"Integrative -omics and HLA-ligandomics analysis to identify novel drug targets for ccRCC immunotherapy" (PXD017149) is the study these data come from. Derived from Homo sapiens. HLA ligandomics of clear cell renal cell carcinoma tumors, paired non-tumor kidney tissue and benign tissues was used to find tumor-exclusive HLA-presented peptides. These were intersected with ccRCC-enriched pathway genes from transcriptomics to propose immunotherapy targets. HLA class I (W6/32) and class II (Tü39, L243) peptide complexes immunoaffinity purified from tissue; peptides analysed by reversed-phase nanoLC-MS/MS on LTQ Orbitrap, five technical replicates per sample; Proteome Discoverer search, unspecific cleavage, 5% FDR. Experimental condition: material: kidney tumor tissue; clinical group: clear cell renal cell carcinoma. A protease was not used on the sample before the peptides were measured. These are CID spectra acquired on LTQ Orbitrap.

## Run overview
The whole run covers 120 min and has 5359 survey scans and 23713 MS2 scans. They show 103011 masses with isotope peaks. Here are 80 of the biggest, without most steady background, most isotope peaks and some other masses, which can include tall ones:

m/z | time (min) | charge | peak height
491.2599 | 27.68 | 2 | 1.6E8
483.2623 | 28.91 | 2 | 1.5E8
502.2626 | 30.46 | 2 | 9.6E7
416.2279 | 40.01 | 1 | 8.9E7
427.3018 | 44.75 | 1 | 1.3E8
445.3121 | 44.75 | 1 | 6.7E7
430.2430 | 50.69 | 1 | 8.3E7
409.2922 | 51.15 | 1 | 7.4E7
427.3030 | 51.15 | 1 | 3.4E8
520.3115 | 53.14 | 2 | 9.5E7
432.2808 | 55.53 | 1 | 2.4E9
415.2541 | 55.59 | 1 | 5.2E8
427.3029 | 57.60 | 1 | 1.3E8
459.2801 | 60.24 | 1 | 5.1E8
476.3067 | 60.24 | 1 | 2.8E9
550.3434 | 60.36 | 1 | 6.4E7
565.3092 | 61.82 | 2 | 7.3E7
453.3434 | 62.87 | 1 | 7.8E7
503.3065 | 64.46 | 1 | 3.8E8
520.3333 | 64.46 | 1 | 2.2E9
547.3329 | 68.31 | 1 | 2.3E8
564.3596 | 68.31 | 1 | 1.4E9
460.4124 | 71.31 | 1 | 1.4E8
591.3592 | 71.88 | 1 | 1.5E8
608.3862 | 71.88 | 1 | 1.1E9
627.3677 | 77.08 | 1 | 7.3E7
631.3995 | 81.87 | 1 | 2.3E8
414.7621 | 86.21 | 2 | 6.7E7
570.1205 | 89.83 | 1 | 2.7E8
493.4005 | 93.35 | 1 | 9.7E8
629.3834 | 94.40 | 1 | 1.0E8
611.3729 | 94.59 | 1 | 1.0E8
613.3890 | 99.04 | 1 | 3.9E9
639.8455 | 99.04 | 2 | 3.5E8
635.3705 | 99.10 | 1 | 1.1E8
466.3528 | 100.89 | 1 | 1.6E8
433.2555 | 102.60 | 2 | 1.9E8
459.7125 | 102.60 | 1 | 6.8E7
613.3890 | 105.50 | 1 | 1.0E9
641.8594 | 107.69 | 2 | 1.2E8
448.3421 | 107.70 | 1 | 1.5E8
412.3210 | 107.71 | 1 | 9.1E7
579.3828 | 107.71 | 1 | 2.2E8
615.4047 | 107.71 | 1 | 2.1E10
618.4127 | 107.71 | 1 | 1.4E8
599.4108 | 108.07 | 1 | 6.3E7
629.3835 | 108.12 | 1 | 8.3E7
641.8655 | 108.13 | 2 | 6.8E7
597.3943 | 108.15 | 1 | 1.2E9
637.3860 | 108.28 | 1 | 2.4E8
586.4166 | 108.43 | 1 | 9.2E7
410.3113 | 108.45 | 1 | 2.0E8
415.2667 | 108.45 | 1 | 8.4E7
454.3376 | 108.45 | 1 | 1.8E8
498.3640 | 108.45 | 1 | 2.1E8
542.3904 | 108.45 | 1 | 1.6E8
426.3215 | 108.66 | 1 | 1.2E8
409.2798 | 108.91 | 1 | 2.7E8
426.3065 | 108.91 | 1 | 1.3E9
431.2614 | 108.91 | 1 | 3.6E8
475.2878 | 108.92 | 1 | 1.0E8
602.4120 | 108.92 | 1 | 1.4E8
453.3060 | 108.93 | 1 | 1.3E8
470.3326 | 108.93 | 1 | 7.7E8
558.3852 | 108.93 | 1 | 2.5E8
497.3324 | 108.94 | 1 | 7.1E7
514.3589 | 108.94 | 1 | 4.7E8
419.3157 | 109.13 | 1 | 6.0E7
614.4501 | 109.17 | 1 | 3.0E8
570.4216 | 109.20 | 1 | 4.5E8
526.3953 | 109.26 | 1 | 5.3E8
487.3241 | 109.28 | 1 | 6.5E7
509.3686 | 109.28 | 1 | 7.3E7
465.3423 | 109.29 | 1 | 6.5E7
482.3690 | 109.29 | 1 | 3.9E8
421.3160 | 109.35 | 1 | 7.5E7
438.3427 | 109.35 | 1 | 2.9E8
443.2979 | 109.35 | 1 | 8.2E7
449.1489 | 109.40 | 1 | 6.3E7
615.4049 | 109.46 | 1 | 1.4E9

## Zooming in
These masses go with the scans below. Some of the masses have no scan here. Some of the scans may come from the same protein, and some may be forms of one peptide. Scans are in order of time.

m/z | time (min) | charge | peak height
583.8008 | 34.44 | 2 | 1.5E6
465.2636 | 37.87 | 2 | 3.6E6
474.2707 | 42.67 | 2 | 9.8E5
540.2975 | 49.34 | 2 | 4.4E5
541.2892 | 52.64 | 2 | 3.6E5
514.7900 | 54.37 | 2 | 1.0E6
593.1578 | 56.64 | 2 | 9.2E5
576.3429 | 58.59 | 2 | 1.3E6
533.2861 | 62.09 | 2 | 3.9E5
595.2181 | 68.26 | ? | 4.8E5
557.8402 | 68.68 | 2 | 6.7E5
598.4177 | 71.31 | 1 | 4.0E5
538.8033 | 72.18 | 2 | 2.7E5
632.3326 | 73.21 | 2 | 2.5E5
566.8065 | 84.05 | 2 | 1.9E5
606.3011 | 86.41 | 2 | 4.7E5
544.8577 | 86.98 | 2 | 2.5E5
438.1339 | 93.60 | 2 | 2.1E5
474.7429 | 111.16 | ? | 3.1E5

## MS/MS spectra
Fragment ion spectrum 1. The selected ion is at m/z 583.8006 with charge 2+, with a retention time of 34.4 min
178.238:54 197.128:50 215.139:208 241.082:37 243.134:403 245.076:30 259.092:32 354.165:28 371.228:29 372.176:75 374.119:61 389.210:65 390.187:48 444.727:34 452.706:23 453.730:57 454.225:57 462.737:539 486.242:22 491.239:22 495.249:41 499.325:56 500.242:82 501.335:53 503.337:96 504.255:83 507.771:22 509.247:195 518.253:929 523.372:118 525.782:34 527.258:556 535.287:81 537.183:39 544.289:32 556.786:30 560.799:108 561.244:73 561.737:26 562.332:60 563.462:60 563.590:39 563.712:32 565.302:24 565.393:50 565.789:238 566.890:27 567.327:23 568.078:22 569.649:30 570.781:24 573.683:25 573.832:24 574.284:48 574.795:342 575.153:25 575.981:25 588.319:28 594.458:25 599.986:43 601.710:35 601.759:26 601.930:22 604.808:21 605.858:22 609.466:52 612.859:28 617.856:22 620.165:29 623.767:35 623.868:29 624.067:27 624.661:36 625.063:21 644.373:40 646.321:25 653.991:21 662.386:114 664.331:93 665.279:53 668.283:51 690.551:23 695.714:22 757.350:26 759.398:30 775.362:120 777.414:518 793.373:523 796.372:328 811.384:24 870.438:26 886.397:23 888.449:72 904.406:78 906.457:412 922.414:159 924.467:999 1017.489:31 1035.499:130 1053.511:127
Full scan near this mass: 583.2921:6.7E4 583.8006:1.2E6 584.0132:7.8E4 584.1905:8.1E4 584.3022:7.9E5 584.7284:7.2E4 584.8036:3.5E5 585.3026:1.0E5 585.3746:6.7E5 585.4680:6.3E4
Candidates:
* IEKKYDEEL: firm, 99%
From: Transgelin (TAGLN, Q01995)
Peak labels: 390.187: y3, 668.283: y5, 796.372: y6, 924.467: y7, 462.737: y7^2, 1053.511: y8, 527.258: y8^2, 243.134: b2, 371.228: b3, 499.325: b4, 662.386: b5, 777.414: b6, 389.210: b6^2, 906.457: b7, 453.730: b7^2, 1035.499: b8, 518.253: b8^2, 372.176: y3-18, 454.225: y7-17^2, 644.373: b5-18, 759.398: b6-18, 888.449: b7-18, 444.727: b7-18^2, 1017.489: b8-18, 509.247: b8-18^2, 215.139: a2, 574.795: parent-18^2, 241.082: internal EE-18, 245.076: internal DE, 259.092: internal EE, 374.119: internal DEE, 535.287: internal KKYD, 537.183: internal YDEE

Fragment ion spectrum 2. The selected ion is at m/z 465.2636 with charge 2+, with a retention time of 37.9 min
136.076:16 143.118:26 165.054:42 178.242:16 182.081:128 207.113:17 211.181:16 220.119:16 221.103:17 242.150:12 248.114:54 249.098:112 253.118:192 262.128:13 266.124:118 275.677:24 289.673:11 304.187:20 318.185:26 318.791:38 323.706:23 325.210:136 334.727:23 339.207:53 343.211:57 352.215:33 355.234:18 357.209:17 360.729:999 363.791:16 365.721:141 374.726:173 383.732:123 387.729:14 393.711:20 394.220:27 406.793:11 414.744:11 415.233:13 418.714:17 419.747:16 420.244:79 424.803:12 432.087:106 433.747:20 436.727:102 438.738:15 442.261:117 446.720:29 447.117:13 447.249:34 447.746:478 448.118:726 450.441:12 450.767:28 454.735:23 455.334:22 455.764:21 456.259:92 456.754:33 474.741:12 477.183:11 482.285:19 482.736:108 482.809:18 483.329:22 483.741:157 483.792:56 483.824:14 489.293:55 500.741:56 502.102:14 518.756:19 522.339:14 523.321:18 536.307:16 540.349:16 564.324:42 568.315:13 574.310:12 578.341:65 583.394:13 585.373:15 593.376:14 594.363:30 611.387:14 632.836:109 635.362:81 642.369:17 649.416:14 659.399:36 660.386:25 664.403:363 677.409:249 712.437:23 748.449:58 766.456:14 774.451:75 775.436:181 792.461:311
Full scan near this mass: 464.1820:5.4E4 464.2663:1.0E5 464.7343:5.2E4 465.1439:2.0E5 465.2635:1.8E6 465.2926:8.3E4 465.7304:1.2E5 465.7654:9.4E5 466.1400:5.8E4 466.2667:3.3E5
Candidates:
* HQKLGIAY: firm, 99%
From: Sp110 nuclear body protein (SP110, Q9HB58)
Peak labels: 182.081: y1, 253.118: y2, 536.307: y5, 664.403: y6, 792.461: y7, 266.124: b2, 394.220: b3, 564.324: b5, 677.409: b6, 339.207: b6^2, 748.449: b7, 374.726: b7^2, 775.436: y7-17, 248.114: b2-18, 249.098: b2-17, 489.293: b4-18, 659.399: b6-18, 660.386: b6-17, 365.721: b7-18^2, 649.416: a6, 456.259: parent-18^2, 456.754: parent-17^2, 242.150: internal GIA, 355.234: internal LGIA, 136.076: imm(Y)

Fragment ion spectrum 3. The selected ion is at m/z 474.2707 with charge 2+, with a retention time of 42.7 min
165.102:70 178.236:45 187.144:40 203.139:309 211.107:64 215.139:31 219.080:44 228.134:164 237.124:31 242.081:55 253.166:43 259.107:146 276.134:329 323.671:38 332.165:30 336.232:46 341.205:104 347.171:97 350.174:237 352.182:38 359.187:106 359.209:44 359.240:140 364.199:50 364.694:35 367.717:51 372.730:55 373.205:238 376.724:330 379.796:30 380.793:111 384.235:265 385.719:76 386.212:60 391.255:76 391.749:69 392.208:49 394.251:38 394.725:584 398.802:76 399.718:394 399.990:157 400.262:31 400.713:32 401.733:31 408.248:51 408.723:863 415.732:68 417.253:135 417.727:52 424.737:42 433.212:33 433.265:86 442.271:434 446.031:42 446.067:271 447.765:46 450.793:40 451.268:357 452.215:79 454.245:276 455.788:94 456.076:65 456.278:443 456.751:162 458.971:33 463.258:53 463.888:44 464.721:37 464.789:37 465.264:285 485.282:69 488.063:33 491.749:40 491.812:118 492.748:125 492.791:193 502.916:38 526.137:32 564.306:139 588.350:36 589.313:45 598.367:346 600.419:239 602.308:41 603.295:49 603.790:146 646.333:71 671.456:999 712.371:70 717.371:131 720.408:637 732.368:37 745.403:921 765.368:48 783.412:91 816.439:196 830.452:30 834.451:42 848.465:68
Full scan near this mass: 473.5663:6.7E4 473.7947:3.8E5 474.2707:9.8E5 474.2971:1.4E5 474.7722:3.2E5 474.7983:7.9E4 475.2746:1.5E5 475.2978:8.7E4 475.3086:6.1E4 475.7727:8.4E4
Candidates:
* VQRTLM(+15.99)AL: firm, 99%
From: Transgelin (TAGLN, Q01995) (or a close relative)
Peak labels: 203.139: y2, 350.174: y3, 463.258: y4, 564.306: y5, 720.408: y6, 848.465: y7, 424.737: y7^2, 228.134: b2, 384.235: b3, 485.282: b4, 598.367: b5, 745.403: b6, 373.205: b6^2, 816.439: b7, 408.723: b7^2, 332.165: y3-18, 830.452: y7-18, 415.732: y7-18^2, 211.107: b2-17, 364.199: b6-18^2, 364.694: b6-17^2, 399.718: b7-18^2, 442.271: parent-64^2, 465.264: parent-18^2, 386.212: internal QRT, 433.212: internal TLM(+15.99)A

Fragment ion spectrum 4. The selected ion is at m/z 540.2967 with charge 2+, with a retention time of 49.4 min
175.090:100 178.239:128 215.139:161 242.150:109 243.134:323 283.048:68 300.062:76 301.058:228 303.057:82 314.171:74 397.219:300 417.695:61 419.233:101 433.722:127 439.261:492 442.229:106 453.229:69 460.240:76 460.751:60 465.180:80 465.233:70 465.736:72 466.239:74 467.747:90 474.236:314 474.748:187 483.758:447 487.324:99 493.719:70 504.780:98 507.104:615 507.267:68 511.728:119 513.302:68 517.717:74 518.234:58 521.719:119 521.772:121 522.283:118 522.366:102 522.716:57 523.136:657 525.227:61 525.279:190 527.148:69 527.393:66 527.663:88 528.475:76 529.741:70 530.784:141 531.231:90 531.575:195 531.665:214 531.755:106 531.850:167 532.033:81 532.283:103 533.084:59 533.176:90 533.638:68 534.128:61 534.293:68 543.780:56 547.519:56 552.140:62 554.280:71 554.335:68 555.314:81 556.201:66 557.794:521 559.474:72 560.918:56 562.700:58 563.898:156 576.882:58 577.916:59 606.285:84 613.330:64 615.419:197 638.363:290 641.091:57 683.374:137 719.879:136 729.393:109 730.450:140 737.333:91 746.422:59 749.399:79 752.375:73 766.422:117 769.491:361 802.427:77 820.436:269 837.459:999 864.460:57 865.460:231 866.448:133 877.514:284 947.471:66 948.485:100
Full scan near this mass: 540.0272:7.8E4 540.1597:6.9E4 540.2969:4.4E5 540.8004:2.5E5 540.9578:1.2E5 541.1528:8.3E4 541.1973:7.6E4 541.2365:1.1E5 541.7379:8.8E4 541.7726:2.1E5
Candidates:
* IEAQLQHAGL: firm, 99%
From: GDH/6PGL endoplasmic bifunctional protein (H6PD, O95479)
Peak labels: 397.219: y4, 525.279: y5, 638.363: y6, 766.422: y7, 837.459: y8, 419.233: y8^2, 483.758: y9^2, 243.134: b2, 314.171: b3, 442.229: b4, 555.314: b5, 683.374: b6, 820.436: b7, 948.485: b9, 474.748: b9^2, 242.150: y3-18, 749.399: y7-17, 802.427: b7-18, 466.239: b9-17^2, 215.139: a2, 507.267: internal QLQH

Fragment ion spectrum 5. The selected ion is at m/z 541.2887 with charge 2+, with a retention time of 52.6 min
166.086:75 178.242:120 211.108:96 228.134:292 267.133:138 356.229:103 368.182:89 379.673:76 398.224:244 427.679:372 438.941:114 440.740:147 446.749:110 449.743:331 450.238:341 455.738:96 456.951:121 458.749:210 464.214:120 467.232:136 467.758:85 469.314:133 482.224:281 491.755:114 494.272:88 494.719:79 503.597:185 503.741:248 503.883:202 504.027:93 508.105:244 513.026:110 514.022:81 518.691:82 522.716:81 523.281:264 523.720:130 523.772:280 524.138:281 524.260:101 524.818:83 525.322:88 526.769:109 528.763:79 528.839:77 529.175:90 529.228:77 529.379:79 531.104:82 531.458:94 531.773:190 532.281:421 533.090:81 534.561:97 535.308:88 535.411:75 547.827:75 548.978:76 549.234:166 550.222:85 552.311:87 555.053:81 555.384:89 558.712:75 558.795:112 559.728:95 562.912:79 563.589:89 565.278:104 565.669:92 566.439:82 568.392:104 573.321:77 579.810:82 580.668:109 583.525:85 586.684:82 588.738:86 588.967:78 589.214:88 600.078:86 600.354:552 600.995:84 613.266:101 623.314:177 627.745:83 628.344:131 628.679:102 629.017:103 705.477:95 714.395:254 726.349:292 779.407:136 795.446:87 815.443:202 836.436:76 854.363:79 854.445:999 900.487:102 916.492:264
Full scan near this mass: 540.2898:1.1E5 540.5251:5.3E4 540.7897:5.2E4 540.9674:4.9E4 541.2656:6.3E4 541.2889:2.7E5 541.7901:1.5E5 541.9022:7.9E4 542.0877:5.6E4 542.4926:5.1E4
Candidates:
* VQKLMNTTF: firm, 99%
From: Rho GTPase-activating protein 42 (ARHGAP42, A6NI28)
Peak labels: 166.086: y1, 267.133: y2, 368.182: y3, 482.224: y4, 613.266: y5, 726.349: y6, 854.445: y7, 491.755: y8^2, 228.134: b2, 356.229: b3, 469.314: b4, 600.354: b5, 714.395: b6, 815.443: b7, 916.492: b8, 458.749: b8^2, 464.214: y4-18, 836.436: y7-18, 211.108: b2-17, 449.743: b8-18^2, 450.238: b8-17^2, 532.281: parent-18^2

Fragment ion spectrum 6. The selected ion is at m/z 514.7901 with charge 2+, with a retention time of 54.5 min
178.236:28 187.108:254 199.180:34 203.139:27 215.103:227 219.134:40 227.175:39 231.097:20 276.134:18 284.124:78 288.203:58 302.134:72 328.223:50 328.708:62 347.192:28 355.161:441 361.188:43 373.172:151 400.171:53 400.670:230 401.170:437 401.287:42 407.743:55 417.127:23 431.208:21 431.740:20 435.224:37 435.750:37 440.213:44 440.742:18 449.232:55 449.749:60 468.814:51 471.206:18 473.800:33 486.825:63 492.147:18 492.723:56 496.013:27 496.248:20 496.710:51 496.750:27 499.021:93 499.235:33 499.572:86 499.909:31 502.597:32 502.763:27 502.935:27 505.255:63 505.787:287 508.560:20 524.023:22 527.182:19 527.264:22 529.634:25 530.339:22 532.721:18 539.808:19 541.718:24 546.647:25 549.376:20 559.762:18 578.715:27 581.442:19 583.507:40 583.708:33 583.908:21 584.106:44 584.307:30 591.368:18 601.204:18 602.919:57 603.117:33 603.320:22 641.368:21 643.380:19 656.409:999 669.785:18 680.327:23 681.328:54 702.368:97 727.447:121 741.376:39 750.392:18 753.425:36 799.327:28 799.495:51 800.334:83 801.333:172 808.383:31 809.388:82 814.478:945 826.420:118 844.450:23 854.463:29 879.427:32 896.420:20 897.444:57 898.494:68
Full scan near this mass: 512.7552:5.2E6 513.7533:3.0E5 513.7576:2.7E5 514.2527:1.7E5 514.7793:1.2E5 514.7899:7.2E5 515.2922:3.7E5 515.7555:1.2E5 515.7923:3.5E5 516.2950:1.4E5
Candidates:
* DVSAPSAILR: firm, 99%
From: Ankyrin repeat domain-containing protein 40 (ANKRD40, Q6AI12)
Peak labels: 288.203: y2, 401.287: y3, 656.409: y6, 328.708: y6^2, 727.447: y7, 814.478: y8, 407.743: y8^2, 215.103: b2, 302.134: b3, 373.172: b4, 741.376: b8, 854.463: b9, 284.124: b3-18, 355.161: b4-18, 187.108: a2, 505.787: parent-18^2, 199.180: internal IL-28, 227.175: internal IL

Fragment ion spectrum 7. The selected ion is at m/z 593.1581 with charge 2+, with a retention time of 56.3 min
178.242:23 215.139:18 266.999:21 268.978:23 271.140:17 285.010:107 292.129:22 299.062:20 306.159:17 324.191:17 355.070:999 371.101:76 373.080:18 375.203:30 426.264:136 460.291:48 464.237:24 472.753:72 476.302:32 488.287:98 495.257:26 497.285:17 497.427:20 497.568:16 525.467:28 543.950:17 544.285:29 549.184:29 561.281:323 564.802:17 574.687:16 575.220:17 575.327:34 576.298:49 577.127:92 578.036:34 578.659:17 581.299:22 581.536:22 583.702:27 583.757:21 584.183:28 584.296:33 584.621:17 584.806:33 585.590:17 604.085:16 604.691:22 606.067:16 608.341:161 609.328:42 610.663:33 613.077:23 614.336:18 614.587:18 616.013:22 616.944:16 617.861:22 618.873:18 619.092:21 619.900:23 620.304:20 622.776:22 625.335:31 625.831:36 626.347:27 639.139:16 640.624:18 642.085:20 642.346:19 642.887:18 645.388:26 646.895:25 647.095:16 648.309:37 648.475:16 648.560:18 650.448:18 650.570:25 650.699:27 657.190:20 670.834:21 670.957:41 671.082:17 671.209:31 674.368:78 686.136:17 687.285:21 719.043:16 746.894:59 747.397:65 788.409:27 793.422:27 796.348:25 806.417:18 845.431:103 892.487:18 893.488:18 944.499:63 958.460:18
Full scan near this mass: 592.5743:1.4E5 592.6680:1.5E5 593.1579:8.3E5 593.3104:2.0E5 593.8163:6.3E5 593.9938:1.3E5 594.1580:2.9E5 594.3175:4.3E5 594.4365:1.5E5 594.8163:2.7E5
Candidates: not identified

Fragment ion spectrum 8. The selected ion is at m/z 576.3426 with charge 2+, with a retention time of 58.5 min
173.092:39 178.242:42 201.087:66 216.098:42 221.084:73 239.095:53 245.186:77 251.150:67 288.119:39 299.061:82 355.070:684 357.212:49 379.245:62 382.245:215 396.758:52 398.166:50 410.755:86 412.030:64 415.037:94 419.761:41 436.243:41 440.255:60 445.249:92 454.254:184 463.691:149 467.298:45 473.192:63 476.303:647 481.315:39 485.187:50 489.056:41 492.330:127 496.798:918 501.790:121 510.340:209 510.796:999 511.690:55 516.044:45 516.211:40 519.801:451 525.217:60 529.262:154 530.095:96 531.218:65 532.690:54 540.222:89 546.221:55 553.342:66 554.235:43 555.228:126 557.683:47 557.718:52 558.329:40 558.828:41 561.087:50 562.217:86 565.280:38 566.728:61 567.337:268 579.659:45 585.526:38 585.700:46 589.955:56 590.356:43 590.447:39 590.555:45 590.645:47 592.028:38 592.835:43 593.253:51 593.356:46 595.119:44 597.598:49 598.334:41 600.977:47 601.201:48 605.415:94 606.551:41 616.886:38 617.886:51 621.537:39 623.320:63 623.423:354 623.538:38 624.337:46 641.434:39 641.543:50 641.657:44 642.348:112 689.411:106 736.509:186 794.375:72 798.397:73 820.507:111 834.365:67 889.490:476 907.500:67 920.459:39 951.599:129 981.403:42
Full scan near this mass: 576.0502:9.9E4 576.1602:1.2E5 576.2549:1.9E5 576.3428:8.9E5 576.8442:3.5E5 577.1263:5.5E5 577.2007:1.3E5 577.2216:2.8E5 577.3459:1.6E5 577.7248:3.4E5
Candidates:
* AESQILKHLL: firm, 99%
From: Nicotinamide N-methyltransferase (NNMT, P40261)
Peak labels: 245.186: y2, 382.245: y3, 510.340: y4, 623.423: y5, 736.509: y6, 951.599: y8, 476.303: y8^2, 201.087: b2, 288.119: b3, 529.262: b5, 642.348: b6, 907.500: b8, 454.254: b8^2, 510.796: b9^2, 492.330: y4-18, 467.298: y8-18^2, 398.166: b4-18, 624.337: b6-18, 889.490: b8-18, 445.249: b8-18^2, 501.790: b9-18^2, 173.092: a2, 567.337: parent-18^2, 216.098: internal SQ, 251.150: internal HL, 379.245: internal LKH

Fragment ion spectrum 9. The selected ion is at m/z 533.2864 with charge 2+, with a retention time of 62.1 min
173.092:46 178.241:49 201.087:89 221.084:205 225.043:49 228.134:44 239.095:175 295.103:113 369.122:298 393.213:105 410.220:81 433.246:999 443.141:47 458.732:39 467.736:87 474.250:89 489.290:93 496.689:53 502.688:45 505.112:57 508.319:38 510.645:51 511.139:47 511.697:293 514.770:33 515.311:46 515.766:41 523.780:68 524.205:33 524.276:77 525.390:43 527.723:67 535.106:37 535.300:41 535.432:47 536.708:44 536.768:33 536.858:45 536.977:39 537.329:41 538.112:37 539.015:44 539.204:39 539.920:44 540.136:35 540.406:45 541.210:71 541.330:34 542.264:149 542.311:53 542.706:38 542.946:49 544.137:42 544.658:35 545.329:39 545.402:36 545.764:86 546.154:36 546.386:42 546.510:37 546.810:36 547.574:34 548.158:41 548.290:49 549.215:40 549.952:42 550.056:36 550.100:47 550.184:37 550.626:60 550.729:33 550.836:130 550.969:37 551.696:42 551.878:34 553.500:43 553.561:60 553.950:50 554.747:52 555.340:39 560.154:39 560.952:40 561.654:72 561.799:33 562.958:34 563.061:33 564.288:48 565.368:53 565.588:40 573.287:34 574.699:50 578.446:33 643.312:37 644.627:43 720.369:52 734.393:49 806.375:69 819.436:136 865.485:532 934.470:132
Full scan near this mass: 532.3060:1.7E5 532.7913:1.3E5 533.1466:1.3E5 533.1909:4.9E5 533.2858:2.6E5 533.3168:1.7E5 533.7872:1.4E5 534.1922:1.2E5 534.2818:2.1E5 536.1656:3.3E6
Candidates:
* AEPLMTYKL: good, 85%
From: Rho GTPase-activating protein 42 (ARHGAP42, A6NI28)
Peak labels: 865.485: y7, 433.246: y7^2, 201.087: b2, 542.264: b5, 643.312: b6, 806.375: b7, 934.470: b8, 467.736: b8^2, 393.213: b4-18, 458.732: b8-18^2, 173.092: a2, 524.276: parent-18^2, 734.393: internal PLMTYK

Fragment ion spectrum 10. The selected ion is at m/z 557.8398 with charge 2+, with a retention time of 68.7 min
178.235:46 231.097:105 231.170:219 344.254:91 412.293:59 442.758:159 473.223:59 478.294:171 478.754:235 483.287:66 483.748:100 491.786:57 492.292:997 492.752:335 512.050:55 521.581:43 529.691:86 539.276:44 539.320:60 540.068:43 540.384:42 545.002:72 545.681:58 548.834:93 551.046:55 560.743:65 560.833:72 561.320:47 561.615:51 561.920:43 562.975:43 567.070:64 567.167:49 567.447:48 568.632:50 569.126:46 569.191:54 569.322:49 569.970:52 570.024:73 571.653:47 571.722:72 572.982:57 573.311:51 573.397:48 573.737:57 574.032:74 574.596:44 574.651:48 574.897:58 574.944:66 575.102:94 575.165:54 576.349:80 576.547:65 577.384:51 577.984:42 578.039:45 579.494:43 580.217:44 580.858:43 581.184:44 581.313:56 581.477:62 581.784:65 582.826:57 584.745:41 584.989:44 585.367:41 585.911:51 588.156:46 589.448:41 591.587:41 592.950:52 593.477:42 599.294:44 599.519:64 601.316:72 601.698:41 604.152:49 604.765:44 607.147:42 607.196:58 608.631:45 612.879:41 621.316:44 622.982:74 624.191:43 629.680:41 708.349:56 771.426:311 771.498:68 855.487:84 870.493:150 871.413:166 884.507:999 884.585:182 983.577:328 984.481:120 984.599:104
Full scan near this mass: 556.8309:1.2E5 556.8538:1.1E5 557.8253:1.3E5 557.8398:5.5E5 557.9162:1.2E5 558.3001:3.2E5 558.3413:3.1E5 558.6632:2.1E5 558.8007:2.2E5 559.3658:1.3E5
Candidates:
* TELEKAVIVL: firm, 99%
From: Protein S100-A16 (S100A16, Q96FQ6)
Peak labels: 231.170: y2, 344.254: y3, 771.498: y7, 884.585: y8, 231.097: b2, 473.223: b4, 601.316: b5, 771.426: b7, 884.507: b8, 442.758: b8^2, 983.577: b9, 492.292: b9^2, 483.287: b9-18^2, 548.834: parent-18^2, 412.293: internal KAVI

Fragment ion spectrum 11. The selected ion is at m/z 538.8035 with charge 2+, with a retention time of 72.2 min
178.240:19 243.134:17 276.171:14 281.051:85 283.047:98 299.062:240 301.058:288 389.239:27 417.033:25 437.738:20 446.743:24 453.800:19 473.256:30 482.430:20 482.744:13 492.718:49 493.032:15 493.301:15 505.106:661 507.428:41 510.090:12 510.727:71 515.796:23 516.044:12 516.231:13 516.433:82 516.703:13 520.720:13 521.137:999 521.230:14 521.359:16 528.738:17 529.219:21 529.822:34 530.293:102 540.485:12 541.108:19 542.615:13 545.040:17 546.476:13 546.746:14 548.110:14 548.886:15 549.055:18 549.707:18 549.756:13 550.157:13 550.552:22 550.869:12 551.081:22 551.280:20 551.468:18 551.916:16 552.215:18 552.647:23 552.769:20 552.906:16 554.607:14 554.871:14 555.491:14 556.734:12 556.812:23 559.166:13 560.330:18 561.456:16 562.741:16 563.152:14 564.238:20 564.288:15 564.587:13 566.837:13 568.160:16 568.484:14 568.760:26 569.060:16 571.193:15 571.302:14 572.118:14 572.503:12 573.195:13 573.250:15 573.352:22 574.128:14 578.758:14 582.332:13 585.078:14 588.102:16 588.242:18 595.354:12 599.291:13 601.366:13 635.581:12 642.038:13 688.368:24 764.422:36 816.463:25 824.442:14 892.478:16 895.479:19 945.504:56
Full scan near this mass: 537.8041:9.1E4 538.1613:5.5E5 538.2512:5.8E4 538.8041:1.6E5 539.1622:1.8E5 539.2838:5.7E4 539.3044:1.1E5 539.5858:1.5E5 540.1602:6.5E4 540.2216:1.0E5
Candidates:
* LAQDIFKEL: tentative, 40%
From: Importin-9 (IPO9, Q96P70), if the peptide is right
Peak labels: 389.239: y3, 764.422: y6, 892.478: y7, 446.743: y7^2, 688.368: b6, 816.463: b7, 945.504: b8, 473.256: b8^2, 243.134: y2-18, 437.738: y7-18^2, 530.293: parent-17^2

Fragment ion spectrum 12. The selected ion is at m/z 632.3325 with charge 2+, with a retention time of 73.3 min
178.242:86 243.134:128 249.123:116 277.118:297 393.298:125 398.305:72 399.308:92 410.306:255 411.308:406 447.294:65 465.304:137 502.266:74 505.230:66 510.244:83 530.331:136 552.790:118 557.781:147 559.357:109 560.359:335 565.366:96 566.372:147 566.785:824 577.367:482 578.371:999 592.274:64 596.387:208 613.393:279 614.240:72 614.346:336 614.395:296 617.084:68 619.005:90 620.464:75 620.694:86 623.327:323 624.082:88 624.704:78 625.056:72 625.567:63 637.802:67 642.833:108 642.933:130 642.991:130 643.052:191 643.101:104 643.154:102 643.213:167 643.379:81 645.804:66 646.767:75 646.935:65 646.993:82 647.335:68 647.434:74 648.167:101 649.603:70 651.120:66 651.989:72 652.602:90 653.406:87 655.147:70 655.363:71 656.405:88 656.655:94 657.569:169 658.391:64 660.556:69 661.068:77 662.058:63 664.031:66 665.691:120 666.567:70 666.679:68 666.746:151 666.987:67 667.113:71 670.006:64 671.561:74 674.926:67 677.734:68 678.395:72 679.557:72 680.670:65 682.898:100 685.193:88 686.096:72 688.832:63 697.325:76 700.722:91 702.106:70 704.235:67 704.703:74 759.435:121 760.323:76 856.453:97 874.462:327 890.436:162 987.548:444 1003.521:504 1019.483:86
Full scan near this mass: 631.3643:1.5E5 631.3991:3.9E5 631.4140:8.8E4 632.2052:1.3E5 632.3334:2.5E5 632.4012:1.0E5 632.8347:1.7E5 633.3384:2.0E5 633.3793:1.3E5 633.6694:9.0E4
Candidates:
* FEIDTQRIEL: firm, 99%
From: Rho-related GTP-binding protein RhoE (RND3, P61587)
Peak labels: 530.331: y4, 658.391: y5, 759.435: y6, 874.462: y7, 987.548: y8, 277.118: b2, 505.230: b4, 890.436: b7, 1003.521: b8, 502.266: b8^2, 566.785: b9^2, 243.134: y2-18, 856.453: y7-18, 557.781: b9-18^2, 249.123: a2, 623.327: parent-18^2

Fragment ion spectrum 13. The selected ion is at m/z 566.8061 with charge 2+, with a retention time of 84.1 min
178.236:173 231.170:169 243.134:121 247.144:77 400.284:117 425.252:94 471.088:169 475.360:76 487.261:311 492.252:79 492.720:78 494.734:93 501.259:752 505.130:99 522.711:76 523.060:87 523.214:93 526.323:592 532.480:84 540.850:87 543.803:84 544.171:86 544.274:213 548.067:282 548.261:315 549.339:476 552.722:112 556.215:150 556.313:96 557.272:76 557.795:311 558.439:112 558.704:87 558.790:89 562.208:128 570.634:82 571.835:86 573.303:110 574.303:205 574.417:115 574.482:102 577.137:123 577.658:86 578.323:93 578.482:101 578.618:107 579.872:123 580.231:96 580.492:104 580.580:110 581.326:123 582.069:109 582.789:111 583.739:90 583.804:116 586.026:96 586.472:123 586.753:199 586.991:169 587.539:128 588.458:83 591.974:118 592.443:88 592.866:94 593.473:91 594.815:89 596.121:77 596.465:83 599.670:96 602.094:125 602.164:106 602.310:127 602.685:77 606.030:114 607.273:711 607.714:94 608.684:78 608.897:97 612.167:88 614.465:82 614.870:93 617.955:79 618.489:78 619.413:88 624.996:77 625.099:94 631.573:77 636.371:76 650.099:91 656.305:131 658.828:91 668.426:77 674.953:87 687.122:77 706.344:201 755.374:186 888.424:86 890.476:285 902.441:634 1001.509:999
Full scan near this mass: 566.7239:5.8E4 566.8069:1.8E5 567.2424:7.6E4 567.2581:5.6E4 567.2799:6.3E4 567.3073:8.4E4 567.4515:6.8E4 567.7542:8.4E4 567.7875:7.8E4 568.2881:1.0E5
Candidates:
* LEEFHVFVL: good, 95%
From: OTU domain-containing protein 7A (OTUD7A, Q8TE49) (or a close relative)
Peak labels: 231.170: y2, 890.476: y7, 243.134: b2, 656.305: b5, 755.374: b6, 902.441: b7, 1001.509: b8, 501.259: b8^2, 492.252: b8-18^2, 557.795: parent-18^2

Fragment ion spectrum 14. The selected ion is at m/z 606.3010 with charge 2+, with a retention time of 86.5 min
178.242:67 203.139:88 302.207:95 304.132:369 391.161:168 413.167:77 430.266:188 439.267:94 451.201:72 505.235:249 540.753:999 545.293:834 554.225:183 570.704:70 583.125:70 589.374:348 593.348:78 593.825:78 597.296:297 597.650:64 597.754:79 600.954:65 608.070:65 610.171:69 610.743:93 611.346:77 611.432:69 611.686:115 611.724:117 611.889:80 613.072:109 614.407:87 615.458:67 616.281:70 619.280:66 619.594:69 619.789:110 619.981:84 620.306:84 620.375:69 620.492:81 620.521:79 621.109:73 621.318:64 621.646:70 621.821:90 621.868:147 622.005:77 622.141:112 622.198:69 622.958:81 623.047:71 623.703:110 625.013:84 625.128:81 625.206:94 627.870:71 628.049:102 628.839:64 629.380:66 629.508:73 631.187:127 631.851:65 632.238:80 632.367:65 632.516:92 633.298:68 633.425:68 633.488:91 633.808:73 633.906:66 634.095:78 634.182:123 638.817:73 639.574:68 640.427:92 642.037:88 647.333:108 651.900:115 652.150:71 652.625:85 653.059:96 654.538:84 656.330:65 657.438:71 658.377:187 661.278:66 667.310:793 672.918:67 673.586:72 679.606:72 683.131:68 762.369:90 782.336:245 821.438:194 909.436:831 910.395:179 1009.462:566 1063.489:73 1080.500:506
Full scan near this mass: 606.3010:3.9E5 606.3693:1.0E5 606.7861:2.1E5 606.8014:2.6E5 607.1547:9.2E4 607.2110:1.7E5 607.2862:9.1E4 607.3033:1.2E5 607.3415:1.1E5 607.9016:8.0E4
Candidates:
* NEFYLDQVAL: firm, 99%
From: Collagen alpha-2(VI) chain (COL6A2, P12110)
Peak labels: 203.139: y2, 302.207: y3, 430.266: y4, 545.293: y5, 658.377: y6, 821.438: y7, 391.161: b3, 554.225: b4, 667.310: b5, 782.336: b6, 910.395: b7, 1009.462: b8, 1080.500: b9, 597.296: parent-18^2

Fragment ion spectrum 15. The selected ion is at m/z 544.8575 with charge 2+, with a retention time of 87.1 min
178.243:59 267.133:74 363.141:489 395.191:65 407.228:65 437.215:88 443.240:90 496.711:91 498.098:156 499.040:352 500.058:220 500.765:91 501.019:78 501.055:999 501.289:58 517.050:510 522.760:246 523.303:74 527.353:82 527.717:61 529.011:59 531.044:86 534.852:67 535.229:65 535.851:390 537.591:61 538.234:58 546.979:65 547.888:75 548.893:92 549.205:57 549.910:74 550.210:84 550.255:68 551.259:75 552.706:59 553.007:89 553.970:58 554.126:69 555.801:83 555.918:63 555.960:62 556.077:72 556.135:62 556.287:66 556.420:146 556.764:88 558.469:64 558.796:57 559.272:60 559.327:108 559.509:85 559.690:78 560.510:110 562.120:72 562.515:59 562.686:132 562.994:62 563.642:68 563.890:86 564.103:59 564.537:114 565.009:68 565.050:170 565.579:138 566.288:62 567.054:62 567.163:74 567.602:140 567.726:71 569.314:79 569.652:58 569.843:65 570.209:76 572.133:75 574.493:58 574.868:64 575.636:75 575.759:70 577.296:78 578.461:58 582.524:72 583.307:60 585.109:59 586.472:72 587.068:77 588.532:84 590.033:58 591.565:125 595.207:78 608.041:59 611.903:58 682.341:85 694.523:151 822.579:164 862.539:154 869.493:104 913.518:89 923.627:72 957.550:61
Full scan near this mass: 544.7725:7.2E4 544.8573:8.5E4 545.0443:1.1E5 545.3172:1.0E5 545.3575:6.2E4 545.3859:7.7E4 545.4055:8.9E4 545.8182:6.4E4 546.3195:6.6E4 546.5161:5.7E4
Candidates:
* LLIKLLQTF: good, 90%
From: DNA-dependent protein kinase catalytic subunit (PRKDC, P78527)
Peak labels: 267.133: y2, 395.191: y3, 862.539: y7, 694.523: b6, 822.579: b7, 923.627: b8, 535.851: parent-18^2

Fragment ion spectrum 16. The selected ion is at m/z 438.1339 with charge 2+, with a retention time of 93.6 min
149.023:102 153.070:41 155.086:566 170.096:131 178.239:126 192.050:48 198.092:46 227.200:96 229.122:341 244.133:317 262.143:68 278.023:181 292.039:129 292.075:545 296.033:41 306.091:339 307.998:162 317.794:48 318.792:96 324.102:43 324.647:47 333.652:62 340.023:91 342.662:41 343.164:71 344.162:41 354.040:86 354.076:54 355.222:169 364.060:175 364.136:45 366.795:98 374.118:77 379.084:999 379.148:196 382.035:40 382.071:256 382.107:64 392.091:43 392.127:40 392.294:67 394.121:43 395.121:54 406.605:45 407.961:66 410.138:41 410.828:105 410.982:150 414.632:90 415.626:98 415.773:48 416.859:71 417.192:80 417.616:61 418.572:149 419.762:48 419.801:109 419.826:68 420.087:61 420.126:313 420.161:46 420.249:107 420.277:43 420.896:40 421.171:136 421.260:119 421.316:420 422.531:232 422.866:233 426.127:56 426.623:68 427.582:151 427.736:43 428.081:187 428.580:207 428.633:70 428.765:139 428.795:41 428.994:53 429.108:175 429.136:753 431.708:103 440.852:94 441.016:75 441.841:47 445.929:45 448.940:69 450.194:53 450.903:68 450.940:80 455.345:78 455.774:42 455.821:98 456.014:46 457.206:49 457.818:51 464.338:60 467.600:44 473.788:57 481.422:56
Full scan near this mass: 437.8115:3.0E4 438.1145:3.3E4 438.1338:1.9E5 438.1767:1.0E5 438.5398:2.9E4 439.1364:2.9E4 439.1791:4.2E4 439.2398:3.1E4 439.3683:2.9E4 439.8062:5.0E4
Candidates: none found

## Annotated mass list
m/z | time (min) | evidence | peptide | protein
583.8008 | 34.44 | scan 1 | IEKKYDEEL | TAGLN
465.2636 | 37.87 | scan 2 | HQKLGIAY | SP110
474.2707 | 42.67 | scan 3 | VQRTLM(+15.99)AL | TAGLN (or a close relative)
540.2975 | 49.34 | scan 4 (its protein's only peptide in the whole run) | IEAQLQHAGL | H6PD (rests on one peptide)
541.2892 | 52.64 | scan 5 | VQKLMNTTF | ARHGAP42
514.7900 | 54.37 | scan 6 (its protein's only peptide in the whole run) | DVSAPSAILR | ANKRD40 (rests on one peptide)
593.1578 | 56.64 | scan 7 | unlabelled | -
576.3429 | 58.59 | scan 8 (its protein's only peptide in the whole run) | AESQILKHLL | NNMT (rests on one peptide)
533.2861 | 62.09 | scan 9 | AEPLMTYKL | ARHGAP42
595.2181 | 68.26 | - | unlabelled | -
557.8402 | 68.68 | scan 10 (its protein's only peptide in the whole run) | TELEKAVIVL | S100A16 (rests on one peptide)
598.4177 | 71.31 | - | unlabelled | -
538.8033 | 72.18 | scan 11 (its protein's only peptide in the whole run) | LAQDIFKEL (only a guess) | IPO9, if the peptide is right (rests on one peptide)
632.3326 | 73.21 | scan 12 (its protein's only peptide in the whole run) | FEIDTQRIEL | RND3 (rests on one peptide)
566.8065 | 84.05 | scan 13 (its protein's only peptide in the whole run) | LEEFHVFVL | OTUD7A (or a close relative) (rests on one peptide)
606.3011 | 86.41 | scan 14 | NEFYLDQVAL | COL6A2
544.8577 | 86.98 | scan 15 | LLIKLLQTF | PRKDC
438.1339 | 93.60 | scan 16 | unlabelled | -
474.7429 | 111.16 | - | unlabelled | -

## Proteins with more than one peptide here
- Scans 1 and 3: 2 peptides of Transgelin (TAGLN, Q01995). These scans cover residues 18-26 and 126-133 of its 201 residues. 1 of the peptides could also come from a close relative.
- Scans 5 and 9: 2 peptides of Rho GTPase-activating protein 42 (ARHGAP42, A6NI28). These scans cover residues 425-433 and 465-473 of its 874 residues.